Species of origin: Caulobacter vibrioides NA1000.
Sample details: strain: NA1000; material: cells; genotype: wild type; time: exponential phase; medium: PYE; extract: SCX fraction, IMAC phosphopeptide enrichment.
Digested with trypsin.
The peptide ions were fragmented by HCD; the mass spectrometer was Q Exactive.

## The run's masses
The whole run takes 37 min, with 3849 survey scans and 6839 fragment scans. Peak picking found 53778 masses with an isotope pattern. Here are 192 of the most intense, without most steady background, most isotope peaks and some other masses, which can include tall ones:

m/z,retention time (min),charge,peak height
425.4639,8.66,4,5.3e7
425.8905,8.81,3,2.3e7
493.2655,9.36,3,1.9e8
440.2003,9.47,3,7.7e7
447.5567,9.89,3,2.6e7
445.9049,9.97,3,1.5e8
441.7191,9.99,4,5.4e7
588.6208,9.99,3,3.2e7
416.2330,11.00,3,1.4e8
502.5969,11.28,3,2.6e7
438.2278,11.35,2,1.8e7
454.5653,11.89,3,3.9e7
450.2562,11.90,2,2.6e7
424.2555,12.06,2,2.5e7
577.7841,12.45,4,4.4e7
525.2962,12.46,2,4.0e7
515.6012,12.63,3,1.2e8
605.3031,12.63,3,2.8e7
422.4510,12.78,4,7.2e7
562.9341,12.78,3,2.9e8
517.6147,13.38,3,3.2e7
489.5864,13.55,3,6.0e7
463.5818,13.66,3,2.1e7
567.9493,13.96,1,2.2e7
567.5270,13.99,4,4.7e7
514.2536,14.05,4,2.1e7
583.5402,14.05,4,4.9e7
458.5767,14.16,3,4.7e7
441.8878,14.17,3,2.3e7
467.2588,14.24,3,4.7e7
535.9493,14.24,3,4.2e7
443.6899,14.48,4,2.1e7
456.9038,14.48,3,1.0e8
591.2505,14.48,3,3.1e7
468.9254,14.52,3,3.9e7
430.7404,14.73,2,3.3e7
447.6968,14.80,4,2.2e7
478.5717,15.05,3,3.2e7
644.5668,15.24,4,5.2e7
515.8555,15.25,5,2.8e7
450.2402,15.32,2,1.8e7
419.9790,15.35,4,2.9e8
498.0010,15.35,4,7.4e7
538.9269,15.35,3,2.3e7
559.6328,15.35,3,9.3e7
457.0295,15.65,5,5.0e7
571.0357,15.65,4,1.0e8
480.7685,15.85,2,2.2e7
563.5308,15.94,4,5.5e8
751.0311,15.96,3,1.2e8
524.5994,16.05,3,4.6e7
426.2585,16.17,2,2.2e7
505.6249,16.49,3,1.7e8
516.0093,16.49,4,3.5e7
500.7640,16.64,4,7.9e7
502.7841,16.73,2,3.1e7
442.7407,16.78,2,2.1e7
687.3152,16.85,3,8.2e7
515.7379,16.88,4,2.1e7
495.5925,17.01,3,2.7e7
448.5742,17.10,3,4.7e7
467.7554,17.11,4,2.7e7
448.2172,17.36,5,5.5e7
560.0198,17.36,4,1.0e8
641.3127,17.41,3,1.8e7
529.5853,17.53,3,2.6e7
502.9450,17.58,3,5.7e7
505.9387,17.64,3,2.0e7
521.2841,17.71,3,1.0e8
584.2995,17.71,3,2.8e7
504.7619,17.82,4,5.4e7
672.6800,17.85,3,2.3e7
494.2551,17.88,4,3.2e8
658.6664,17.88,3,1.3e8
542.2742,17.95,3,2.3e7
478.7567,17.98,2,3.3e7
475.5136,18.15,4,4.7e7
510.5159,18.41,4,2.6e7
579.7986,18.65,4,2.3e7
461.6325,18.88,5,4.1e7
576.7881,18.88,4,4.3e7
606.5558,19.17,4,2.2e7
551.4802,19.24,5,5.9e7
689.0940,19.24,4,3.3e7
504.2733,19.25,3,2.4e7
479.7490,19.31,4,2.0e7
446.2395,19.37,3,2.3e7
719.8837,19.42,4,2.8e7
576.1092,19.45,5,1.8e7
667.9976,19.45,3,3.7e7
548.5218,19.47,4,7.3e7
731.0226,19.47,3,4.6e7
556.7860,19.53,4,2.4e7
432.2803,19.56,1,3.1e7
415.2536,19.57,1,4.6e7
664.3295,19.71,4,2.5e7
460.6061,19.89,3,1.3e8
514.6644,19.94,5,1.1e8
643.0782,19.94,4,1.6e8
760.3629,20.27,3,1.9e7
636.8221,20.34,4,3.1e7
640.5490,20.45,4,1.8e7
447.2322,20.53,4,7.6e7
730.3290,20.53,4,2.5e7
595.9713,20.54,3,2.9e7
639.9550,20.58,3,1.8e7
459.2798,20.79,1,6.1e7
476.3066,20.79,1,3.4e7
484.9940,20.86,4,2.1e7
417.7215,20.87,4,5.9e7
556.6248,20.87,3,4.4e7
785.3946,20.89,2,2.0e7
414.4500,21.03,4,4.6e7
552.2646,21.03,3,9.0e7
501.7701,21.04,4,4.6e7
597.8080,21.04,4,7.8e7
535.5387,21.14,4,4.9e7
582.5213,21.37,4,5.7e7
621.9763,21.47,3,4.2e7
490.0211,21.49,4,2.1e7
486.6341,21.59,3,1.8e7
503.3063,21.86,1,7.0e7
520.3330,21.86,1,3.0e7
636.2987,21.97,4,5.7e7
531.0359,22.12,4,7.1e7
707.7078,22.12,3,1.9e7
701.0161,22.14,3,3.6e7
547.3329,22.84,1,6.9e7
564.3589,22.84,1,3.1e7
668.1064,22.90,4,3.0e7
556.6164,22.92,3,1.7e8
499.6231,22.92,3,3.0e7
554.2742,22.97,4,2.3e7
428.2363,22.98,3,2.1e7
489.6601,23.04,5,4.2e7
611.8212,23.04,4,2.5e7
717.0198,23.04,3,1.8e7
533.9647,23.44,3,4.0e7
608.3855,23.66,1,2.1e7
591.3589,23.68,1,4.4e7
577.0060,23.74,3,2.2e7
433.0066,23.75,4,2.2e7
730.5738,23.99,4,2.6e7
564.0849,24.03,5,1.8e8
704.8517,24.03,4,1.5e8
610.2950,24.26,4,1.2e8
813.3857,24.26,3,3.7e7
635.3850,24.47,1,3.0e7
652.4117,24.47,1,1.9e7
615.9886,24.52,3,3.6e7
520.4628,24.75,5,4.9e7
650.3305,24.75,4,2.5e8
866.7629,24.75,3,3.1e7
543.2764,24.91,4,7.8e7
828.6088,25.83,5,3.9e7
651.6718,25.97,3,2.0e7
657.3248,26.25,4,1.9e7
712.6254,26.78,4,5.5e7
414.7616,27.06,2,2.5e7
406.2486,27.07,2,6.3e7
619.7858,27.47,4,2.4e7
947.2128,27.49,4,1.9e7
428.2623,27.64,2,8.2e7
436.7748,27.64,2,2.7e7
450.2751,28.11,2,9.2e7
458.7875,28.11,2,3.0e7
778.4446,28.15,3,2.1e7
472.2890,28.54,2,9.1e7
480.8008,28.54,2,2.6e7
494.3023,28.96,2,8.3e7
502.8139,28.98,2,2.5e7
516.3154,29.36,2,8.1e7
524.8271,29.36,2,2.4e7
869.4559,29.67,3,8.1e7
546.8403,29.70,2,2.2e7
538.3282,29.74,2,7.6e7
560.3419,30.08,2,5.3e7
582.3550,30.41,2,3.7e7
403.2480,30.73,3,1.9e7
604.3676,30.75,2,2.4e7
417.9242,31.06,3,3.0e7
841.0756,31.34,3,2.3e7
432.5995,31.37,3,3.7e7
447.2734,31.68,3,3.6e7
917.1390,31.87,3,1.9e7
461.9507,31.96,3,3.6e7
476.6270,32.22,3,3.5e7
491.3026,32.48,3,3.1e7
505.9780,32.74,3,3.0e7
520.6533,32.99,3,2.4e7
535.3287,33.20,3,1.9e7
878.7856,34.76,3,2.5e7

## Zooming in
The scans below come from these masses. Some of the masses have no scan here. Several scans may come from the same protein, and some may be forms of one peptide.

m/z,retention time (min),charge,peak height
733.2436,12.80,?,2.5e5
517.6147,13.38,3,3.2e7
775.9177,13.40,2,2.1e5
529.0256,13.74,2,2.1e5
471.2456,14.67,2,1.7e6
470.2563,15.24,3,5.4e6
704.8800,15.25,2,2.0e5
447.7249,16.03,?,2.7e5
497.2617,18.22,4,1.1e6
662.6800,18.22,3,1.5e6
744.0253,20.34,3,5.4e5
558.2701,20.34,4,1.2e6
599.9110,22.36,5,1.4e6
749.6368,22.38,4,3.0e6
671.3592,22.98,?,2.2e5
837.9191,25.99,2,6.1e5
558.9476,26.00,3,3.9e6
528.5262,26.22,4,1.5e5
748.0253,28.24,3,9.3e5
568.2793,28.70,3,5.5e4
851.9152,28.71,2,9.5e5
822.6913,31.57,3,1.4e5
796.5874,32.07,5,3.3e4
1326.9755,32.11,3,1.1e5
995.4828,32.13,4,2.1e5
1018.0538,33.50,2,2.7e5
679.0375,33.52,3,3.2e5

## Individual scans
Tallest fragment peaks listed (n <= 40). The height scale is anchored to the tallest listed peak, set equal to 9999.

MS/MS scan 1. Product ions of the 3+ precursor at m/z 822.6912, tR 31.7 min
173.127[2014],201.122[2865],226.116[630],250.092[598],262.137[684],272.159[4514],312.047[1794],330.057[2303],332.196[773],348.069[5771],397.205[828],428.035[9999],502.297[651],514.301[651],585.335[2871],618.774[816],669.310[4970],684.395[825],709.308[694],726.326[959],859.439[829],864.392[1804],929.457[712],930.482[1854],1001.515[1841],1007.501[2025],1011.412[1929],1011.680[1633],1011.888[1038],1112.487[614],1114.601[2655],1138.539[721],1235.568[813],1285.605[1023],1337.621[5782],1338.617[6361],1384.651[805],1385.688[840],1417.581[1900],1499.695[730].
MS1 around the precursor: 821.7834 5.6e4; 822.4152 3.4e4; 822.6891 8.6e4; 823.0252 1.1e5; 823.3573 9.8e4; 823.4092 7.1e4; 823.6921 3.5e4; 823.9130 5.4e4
Ion assignments: no ion series assigned
ID: none found

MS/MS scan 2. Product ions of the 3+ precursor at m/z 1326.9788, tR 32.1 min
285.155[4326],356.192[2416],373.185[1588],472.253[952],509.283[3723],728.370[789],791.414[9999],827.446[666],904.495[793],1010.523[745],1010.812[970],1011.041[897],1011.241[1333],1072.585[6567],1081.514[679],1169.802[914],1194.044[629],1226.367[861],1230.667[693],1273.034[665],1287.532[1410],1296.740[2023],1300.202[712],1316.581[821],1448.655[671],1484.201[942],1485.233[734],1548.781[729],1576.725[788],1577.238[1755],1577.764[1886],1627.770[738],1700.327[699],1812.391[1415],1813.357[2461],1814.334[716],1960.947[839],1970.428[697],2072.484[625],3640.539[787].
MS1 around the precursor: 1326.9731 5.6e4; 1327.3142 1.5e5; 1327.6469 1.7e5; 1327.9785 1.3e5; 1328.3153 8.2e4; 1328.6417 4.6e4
Ion assignments:
509.283	y4
791.414	y7
904.495	y8
1072.585	y10
1230.667	y12
1548.781	y16
1960.947	y20
1081.514	y22^2
1576.725	y30^2
285.155	b3
356.192	b4
728.370	b7
827.446	b8
373.185	int. PQF
472.253	int. PQFV
1577.238	y30^2+i
ID: VQGAPQFVWATFEQIDNSPDEAGGGFSAPALPANPHQK, 90%
Protein: Cytochrome c family protein (CCNA_00593, A0A0H3C5U3)

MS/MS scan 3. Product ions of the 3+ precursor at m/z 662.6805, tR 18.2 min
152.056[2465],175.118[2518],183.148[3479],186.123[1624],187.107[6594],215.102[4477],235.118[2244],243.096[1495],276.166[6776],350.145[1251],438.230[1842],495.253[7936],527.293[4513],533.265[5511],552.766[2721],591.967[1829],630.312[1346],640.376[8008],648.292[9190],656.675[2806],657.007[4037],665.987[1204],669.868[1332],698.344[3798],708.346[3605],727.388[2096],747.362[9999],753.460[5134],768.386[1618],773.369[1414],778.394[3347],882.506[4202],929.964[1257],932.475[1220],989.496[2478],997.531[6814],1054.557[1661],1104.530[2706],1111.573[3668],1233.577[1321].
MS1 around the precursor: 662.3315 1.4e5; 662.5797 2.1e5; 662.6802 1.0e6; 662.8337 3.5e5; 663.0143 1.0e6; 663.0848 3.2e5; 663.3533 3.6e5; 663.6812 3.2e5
Ion assignments:
175.118	y1
276.166	y2
533.265	y4
648.292	y5
747.362	y6
438.230	y7^2
932.475	y8
989.496	y9
495.253	y9^2
1104.530	y10
552.766	y10^2
1233.577	y11
527.293	b4
640.376	b5
753.460	b6
882.506	b7
997.531	b8
1054.557	b9
1111.573	b10
669.868	b12^2
727.388	b13^2
656.675	precursor-H2O^3
657.007	precursor-NH3^3
186.123	int. GK
187.107	int. VD-CO
215.102	int. VD
ID: RQIEILEDGGKVDQETR, 99%
Protein: Aspartyl/glutamyl-tRNA(Asn/Gln) amidotransferase subunit B (gatB, Q9A5L1)

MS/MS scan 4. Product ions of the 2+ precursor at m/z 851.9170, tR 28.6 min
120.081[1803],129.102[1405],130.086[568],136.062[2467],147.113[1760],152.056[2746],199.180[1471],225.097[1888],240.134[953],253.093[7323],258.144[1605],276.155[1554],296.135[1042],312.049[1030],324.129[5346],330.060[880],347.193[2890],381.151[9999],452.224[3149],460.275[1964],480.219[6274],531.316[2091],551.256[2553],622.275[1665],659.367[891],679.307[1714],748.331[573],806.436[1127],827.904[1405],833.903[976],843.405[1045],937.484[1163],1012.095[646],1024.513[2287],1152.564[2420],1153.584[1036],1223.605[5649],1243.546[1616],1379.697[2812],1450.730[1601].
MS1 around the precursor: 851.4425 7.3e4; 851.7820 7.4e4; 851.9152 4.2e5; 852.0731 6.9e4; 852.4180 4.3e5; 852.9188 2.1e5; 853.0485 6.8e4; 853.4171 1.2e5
Ion assignments:
147.113	y1
276.155	y2
347.193	y3
460.275	y4
531.316	y5
659.367	y6
806.436	y7
937.484	y8
1024.513	y9
1152.564	y10
1223.605	y11
1379.697	y13
1450.730	y14
253.093	b2
324.129	b3
381.151	b4
480.219	b5
551.256	b6
679.307	b7
1243.546	b12
622.275	b12^2
129.102	y1-H2O
130.086	y1-NH3
258.144	y2-H2O
748.331	b8-H2O
225.097	a2
296.135	a3
452.224	a5
843.405	precursor-NH3^2
120.081	imm F
ID: [Formyl]-SHAGVAQSMFQALAEK, 90%
Protein: Aspartokinase (CCNA_00886, A0A0H3C6R1)

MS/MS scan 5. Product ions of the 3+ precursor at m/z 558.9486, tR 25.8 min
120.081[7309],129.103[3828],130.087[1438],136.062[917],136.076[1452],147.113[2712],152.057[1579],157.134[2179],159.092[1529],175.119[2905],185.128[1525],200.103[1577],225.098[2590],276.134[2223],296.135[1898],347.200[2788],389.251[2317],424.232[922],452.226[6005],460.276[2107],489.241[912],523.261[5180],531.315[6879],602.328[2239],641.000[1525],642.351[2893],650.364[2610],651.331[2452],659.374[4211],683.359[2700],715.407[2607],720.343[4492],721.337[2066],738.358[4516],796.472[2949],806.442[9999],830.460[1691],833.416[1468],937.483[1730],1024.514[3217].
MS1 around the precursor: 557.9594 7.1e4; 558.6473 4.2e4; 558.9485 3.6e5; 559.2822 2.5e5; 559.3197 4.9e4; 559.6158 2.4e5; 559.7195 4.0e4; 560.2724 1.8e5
Relative to scan 4, the neutral mass is about 28.00 Da lighter. The peaks in common include scan 4's y1, y4, y5, y6, y7, y8 and y9. Shifted by that mass: that scan's b2 to 225.098, b3 to 296.135, b5 to 452.226, b6 to 523.261.
Ion assignments:
147.113	y1
460.276	y4
531.315	y5
659.374	y6
806.442	y7
937.483	y8
1024.514	y9
225.098	b2
296.135	b3
452.226	b5
523.261	b6
738.358	b8
129.103	y1-H2O
130.087	y1-NH3
642.351	y6-NH3
720.343	b8-H2O
424.232	a5
157.134	int. AL-CO
185.128	int. AL
200.103	int. AQ
276.134	int. FQ
120.081	imm F
ID: SHAGVAQSMFQALAEK, 99%
Protein: Aspartokinase (CCNA_00886, A0A0H3C6R1)

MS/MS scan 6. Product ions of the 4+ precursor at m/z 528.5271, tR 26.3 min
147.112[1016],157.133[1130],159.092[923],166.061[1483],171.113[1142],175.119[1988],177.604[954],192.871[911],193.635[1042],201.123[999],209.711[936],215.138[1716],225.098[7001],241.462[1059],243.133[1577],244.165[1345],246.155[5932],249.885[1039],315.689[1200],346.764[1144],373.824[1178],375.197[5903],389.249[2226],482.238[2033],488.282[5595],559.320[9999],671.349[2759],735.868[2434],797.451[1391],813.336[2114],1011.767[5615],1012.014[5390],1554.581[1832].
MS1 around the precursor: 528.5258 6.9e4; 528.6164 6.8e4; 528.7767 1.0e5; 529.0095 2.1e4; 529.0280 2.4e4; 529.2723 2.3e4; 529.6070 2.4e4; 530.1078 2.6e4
Ion assignments:
175.119	y1
246.155	y2
375.197	y3
488.282	y4
559.320	y5
225.098	b2
482.238	b5
813.336	b8
171.113	int. GI
201.123	int. IS
215.138	int. EL-CO
243.133	int. EL
ID: SHSGISDELLRGATQAIEAR, 90%
Protein: 6,7-dimethyl-8-ribityllumazine synthase 2 (ribH2, Q9A8J4)

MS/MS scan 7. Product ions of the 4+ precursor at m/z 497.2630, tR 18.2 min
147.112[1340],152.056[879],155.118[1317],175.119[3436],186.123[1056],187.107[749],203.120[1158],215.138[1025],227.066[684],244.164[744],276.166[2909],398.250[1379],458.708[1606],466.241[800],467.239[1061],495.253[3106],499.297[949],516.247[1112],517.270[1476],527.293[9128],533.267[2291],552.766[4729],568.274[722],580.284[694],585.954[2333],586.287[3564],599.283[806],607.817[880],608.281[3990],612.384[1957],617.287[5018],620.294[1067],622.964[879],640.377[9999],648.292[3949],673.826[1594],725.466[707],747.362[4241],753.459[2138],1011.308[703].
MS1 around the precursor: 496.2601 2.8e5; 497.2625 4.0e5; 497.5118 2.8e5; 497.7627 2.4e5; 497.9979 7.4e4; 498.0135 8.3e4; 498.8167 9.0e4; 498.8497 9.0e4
Same neutral mass as scan 3, at another charge and at about the same time. The peaks in common include scan 3's b6, y1, y2, y4, y5, y6, y9^2 and y10^2.
Ion assignments:
175.119	y1
276.166	y2
533.267	y4
648.292	y5
747.362	y6
495.253	y9^2
552.766	y10^2
617.287	y11^2
673.826	y12^2
398.250	b3
527.293	b4
640.377	b5
753.459	b6
608.281	y11-H2O^2
499.297	a4
612.384	a5
725.466	a6
186.123	int. GK
ID: RQIEILEDGGKVDQETR, 99%
Protein: Aspartyl/glutamyl-tRNA(Asn/Gln) amidotransferase subunit B (gatB, Q9A5L1)

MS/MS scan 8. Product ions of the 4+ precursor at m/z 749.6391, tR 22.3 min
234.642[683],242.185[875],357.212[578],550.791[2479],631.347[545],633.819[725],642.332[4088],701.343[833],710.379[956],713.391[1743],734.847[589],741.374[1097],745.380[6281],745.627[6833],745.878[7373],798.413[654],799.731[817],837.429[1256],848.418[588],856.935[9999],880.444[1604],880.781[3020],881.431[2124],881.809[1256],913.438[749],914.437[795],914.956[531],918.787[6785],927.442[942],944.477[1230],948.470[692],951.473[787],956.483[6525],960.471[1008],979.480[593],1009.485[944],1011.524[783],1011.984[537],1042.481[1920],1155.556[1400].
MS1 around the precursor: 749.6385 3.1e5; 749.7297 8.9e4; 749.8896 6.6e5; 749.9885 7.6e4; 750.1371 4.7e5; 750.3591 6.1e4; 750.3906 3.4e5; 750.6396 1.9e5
Ion assignments:
631.347	y6
944.477	y9
550.791	y10^2
701.343	y12^2
856.935	y15^2
914.437	y16^2
799.731	y21^3
837.429	y22^3
880.444	y23^3
918.787	y24^3
956.483	y25^3
242.185	b2
357.212	b3
713.391	b6
642.332	b11^2
741.374	b13^2
948.470	b16^2
927.442	y9-NH3
848.418	y15-NH3^2
633.819	b11-NH3^2
745.380	precursor-NH3^4
745.627	precursor-NH3^4+i
745.878	precursor-NH3^4+2i
880.781	y23^3+i
ID: KLDELNARVEDPTLWDRPSEAQAVSR, 99%
Protein: Peptide chain release factor 2 (prfB, B8GWM3)

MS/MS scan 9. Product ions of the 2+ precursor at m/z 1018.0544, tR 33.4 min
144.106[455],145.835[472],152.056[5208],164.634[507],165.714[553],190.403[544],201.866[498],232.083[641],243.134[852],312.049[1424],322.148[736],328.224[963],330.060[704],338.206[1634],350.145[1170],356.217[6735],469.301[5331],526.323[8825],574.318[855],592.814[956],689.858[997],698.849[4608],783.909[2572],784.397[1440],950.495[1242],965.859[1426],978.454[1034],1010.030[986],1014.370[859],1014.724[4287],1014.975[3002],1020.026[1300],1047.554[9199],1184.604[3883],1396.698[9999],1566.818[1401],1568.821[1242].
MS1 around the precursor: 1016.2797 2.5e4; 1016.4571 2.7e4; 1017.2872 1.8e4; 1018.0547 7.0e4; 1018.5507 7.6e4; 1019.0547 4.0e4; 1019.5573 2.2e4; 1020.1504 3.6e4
Ion assignments:
950.495	y9
1047.554	y10
1184.604	y11
592.814	y11^2
1396.698	y13
698.849	y13^2
1566.818	y15
783.909	y15^2
243.134	b2
356.217	b3
469.301	b4
526.323	b5
689.858	y13-H2O^2
338.206	b3-H2O
328.224	a3
350.145	int. PDH
ID: [Formyl]-ITLLGLPDHPGVSSQIFGR, 40%
Protein: Aspartokinase (CCNA_00886, A0A0H3C6R1), if the peptide is right

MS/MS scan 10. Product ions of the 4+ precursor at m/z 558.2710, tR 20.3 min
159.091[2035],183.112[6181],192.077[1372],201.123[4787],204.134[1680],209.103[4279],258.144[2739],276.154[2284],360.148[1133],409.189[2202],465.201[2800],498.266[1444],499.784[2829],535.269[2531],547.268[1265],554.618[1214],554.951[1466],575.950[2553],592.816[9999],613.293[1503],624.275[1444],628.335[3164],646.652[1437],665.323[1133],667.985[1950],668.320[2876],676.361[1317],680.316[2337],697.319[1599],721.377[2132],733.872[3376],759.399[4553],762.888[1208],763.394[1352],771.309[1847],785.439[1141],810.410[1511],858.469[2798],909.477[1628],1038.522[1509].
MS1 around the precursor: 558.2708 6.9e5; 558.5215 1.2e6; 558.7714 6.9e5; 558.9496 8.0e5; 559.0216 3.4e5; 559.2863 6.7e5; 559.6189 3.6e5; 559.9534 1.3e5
Ion assignments:
276.154	y2
785.439	y7
499.784	y9^2
592.816	y11^2
628.335	y12^2
721.377	y13^2
575.950	y15^3
667.985	y17^3
258.144	y2-H2O
624.275	b5-H2O
771.309	b6-H2O
201.123	a2
159.091	imm W
668.320	y17^3+i
ID: EVFEHM[Oxidation]WAGEGRPAEIVEK, 90%
Protein: Aspartyl/glutamyl-tRNA(Asn/Gln) amidotransferase subunit B (gatB, Q9A5L1)

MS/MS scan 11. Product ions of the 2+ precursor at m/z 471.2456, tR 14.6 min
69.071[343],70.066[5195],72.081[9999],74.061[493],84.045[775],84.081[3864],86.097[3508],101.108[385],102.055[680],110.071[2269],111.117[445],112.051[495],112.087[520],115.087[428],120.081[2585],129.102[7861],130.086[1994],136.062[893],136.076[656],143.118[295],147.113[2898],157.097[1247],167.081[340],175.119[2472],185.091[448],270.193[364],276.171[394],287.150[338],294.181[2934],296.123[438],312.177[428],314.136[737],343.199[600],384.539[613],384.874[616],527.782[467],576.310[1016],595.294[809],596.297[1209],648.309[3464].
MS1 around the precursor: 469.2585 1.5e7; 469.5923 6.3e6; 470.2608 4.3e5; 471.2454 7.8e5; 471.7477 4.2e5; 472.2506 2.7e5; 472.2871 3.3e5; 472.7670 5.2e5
Ion assignments:
147.113	y1
294.181	y2
648.309	b6
129.102	y1-H2O
130.086	y1-NH3
276.171	y2-H2O
287.150	b2-NH3
74.061	imm T
84.081	imm K-NH3
101.108	imm K
112.087	imm R-NH3
120.081	imm F
ID: FRATGDFK, 50%
Protein: Aspartyl/glutamyl-tRNA(Asn/Gln) amidotransferase subunit B (gatB, Q9A5L1), if the peptide is right

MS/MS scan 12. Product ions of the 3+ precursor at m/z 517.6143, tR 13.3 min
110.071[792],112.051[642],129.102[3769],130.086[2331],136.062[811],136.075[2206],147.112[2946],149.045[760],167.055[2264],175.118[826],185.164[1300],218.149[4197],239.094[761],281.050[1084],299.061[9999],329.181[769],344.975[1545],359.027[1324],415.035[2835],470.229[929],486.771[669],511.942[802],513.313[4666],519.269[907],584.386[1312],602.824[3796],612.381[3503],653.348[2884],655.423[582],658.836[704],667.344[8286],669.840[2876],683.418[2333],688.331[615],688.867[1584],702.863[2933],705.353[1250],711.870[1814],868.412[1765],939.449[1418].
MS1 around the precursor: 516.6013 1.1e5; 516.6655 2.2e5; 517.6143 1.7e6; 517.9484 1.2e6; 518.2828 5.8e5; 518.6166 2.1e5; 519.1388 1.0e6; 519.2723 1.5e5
Ion assignments:
147.112	y1
218.149	y2
705.353	y6
868.412	y7
939.449	y8
470.229	y8^2
513.313	b5
612.381	b6
683.418	b7
602.824	b11^2
667.344	b12^2
702.863	b13^2
129.102	y1-H2O
130.086	y1-NH3
329.181	y3-H2O
688.867	y13-H2O^2
658.836	b12-NH3^2
584.386	a6
655.423	a7
511.942	precursor-NH3^3
136.075	imm Y
ID: RIVSGVAYSRDEAK, 99%
Protein: Aspartokinase (CCNA_00886, A0A0H3C6R1)

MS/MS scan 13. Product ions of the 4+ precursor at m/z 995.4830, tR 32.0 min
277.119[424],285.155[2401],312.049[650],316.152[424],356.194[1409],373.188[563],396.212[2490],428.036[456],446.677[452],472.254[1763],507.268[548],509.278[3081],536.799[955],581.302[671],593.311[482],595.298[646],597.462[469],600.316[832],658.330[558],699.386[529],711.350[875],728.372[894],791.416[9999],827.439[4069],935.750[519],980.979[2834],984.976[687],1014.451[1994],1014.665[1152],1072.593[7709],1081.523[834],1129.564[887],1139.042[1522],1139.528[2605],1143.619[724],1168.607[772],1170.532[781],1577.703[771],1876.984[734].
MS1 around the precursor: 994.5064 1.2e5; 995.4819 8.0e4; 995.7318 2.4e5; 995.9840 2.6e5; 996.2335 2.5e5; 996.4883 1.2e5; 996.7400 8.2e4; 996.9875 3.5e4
Same neutral mass as scan 2, in a different charge state and at about the same time. Recurring here: that scan's b3, b4, b7, b8, y4, y7, y10 and y22^2.
Ion assignments:
509.278	y4
791.416	y7
396.212	y7^2
1072.593	y10
536.799	y10^2
1143.619	y11
980.979	y20^2
1081.523	y22^2
1139.042	y23^2
285.155	b3
356.194	b4
581.302	b6
728.372	b7
827.439	b8
711.350	b7-NH3
277.119	int. FE
373.188	int. PQF
472.254	int. PQFV
658.330	int. PQFVW
ID: VQGAPQFVWATFEQIDNSPDEAGGGFSAPALPANPHQK, 90%
Protein: Cytochrome c family protein (CCNA_00593, A0A0H3C5U3)

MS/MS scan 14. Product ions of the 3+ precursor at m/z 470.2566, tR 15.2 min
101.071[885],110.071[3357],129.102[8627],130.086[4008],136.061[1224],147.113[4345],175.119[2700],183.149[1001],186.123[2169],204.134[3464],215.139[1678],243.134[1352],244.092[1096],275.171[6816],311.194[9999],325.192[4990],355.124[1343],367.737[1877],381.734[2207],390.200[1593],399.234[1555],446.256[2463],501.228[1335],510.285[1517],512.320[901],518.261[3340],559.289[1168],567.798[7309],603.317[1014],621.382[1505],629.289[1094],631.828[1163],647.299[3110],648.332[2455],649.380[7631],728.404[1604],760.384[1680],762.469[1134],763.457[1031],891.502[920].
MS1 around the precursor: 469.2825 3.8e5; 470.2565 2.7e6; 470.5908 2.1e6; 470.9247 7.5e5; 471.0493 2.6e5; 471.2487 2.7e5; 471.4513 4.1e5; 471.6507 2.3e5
Ion assignments:
147.113	y1
204.134	y2
275.171	y3
390.200	y4
518.261	y5
647.299	y6
760.384	y7
648.332	y11^2
243.134	b2
399.234	b3
512.320	b4
649.380	b5
325.192	b5^2
762.469	b6
381.734	b6^2
891.502	b7
446.256	b7^2
510.285	b8^2
567.798	b9^2
603.317	b10^2
631.828	b11^2
129.102	y1-H2O
130.086	y1-NH3
186.123	y2-H2O
501.228	y5-NH3
629.289	y6-H2O
559.289	b9-NH3^2
215.139	a2
621.382	a5
244.092	int. QD
101.071	imm Q
110.071	imm H
ID: IERLHLEQDAGK, 99%
Protein: Aspartyl/glutamyl-tRNA(Asn/Gln) amidotransferase subunit B (gatB, Q9A5L1)

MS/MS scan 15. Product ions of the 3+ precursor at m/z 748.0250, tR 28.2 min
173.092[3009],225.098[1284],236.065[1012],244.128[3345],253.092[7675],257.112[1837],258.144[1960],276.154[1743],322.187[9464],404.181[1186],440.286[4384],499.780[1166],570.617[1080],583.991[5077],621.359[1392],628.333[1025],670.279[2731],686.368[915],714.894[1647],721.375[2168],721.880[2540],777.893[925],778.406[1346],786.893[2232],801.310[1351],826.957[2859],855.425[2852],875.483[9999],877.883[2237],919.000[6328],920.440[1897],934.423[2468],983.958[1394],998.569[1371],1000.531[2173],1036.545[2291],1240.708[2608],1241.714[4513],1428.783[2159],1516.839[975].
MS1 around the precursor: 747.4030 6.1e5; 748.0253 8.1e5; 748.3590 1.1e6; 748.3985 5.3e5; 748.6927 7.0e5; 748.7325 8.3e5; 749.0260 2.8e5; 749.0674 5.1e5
Relative to scan 10, the neutral mass is about 12.00 Da heavier. Recurring here: scan 10's y2, y9^2, y12^2 and y13^2.
Ion assignments:
276.154	y2
998.569	y9
499.780	y9^2
628.333	y12^2
721.375	y13^2
786.893	y14^2
855.425	y15^2
257.112	b2
404.181	b3
670.279	b5
801.310	b6
877.883	b15^2
934.423	b16^2
983.958	b17^2
258.144	y2-H2O
777.893	y14-H2O^2
721.880	y13^2+i
ID: [Formyl]-EVFEHMWAGEGRPAEIVEK, 85%
Protein: Aspartyl/glutamyl-tRNA(Asn/Gln) amidotransferase subunit B (gatB, Q9A5L1)

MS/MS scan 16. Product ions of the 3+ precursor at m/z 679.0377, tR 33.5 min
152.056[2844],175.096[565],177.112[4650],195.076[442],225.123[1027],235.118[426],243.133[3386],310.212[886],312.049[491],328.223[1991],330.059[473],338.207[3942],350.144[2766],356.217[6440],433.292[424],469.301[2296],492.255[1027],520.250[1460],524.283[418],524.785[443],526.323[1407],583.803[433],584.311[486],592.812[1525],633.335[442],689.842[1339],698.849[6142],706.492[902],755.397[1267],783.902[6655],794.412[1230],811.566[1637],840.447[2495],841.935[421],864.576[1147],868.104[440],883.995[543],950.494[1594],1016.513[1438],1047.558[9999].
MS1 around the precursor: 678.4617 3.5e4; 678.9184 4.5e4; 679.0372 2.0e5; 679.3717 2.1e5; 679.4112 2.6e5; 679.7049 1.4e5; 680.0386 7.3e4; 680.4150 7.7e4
Ion assignments:
794.412	y7
950.494	y9
1047.558	y10
524.283	y10^2
592.812	y11^2
698.849	y13^2
755.397	y14^2
783.902	y15^2
840.447	y16^2
243.133	b2
356.217	b3
469.301	b4
526.323	b5
583.803	y11-H2O^2
689.842	y13-H2O^2
225.123	b2-H2O
338.207	b3-H2O
328.223	a3
235.118	int. HP
350.144	int. PDH
524.785	y10^2+i
ID: [Formyl]-ITLLGLPDHPGVSSQIFGR, 85%
Protein: Aspartokinase (CCNA_00886, A0A0H3C6R1)

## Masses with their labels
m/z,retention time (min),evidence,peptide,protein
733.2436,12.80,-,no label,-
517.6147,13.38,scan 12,RIVSGVAYSRDEAK,Aspartokinase (A0A0H3C6R1)
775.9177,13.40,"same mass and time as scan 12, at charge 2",RIVSGVAYSRDEAK,Aspartokinase (A0A0H3C6R1)
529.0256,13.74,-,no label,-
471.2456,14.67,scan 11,FRATGDFK (only a guess),"gatB, if the peptide is right"
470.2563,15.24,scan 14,IERLHLEQDAGK,gatB
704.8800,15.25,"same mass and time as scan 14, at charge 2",IERLHLEQDAGK,gatB
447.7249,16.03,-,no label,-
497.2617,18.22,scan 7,RQIEILEDGGKVDQETR,gatB
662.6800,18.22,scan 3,RQIEILEDGGKVDQETR,gatB
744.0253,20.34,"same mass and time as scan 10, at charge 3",EVFEHM[Oxidation]WAGEGRPAEIVEK,gatB
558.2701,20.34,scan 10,EVFEHM[Oxidation]WAGEGRPAEIVEK,gatB
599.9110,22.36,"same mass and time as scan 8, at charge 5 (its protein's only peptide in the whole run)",KLDELNARVEDPTLWDRPSEAQAVSR,prfB (rests on one peptide)
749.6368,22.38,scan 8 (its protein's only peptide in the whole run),KLDELNARVEDPTLWDRPSEAQAVSR,prfB (rests on one peptide)
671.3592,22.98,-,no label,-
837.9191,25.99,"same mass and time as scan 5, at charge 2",SHAGVAQSMFQALAEK,Aspartokinase (A0A0H3C6R1)
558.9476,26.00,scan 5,SHAGVAQSMFQALAEK,Aspartokinase (A0A0H3C6R1)
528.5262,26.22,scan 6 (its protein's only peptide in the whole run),SHSGISDELLRGATQAIEAR,ribH2 (rests on one peptide)
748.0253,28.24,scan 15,[Formyl]-EVFEHMWAGEGRPAEIVEK,gatB
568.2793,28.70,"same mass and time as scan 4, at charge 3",[Formyl]-SHAGVAQSMFQALAEK,Aspartokinase (A0A0H3C6R1)
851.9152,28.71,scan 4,[Formyl]-SHAGVAQSMFQALAEK,Aspartokinase (A0A0H3C6R1)
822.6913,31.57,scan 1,no label,-
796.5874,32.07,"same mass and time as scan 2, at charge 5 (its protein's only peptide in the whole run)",VQGAPQFVWATFEQIDNSPDEAGGGFSAPALPANPHQK,Cytochrome c family protein (A0A0H3C5U3) (rests on one peptide)
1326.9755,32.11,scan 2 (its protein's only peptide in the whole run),VQGAPQFVWATFEQIDNSPDEAGGGFSAPALPANPHQK,Cytochrome c family protein (A0A0H3C5U3) (rests on one peptide)
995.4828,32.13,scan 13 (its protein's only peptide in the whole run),VQGAPQFVWATFEQIDNSPDEAGGGFSAPALPANPHQK,Cytochrome c family protein (A0A0H3C5U3) (rests on one peptide)
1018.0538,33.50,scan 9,[Formyl]-ITLLGLPDHPGVSSQIFGR (only a guess),"Aspartokinase (A0A0H3C6R1), if the peptide is right"
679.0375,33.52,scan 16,[Formyl]-ITLLGLPDHPGVSSQIFGR,Aspartokinase (A0A0H3C6R1)

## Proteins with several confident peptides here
- Scans 3, 7, 10, 14 and 15: 3 peptides of Aspartyl/glutamyl-tRNA(Asn/Gln) amidotransferase subunit B (gatB, Q9A5L1). These scans cover residues 131-142, 255-271 and 412-430 of its 498 residues. Scan 11 may belong here too.
- Scans 4, 5, 12 and 16: 3 peptides of Aspartokinase (CCNA_00886, A0A0H3C6R1). These scans cover residues 259-291 and 361-376 of its 415 residues. Scan 9 may belong here too.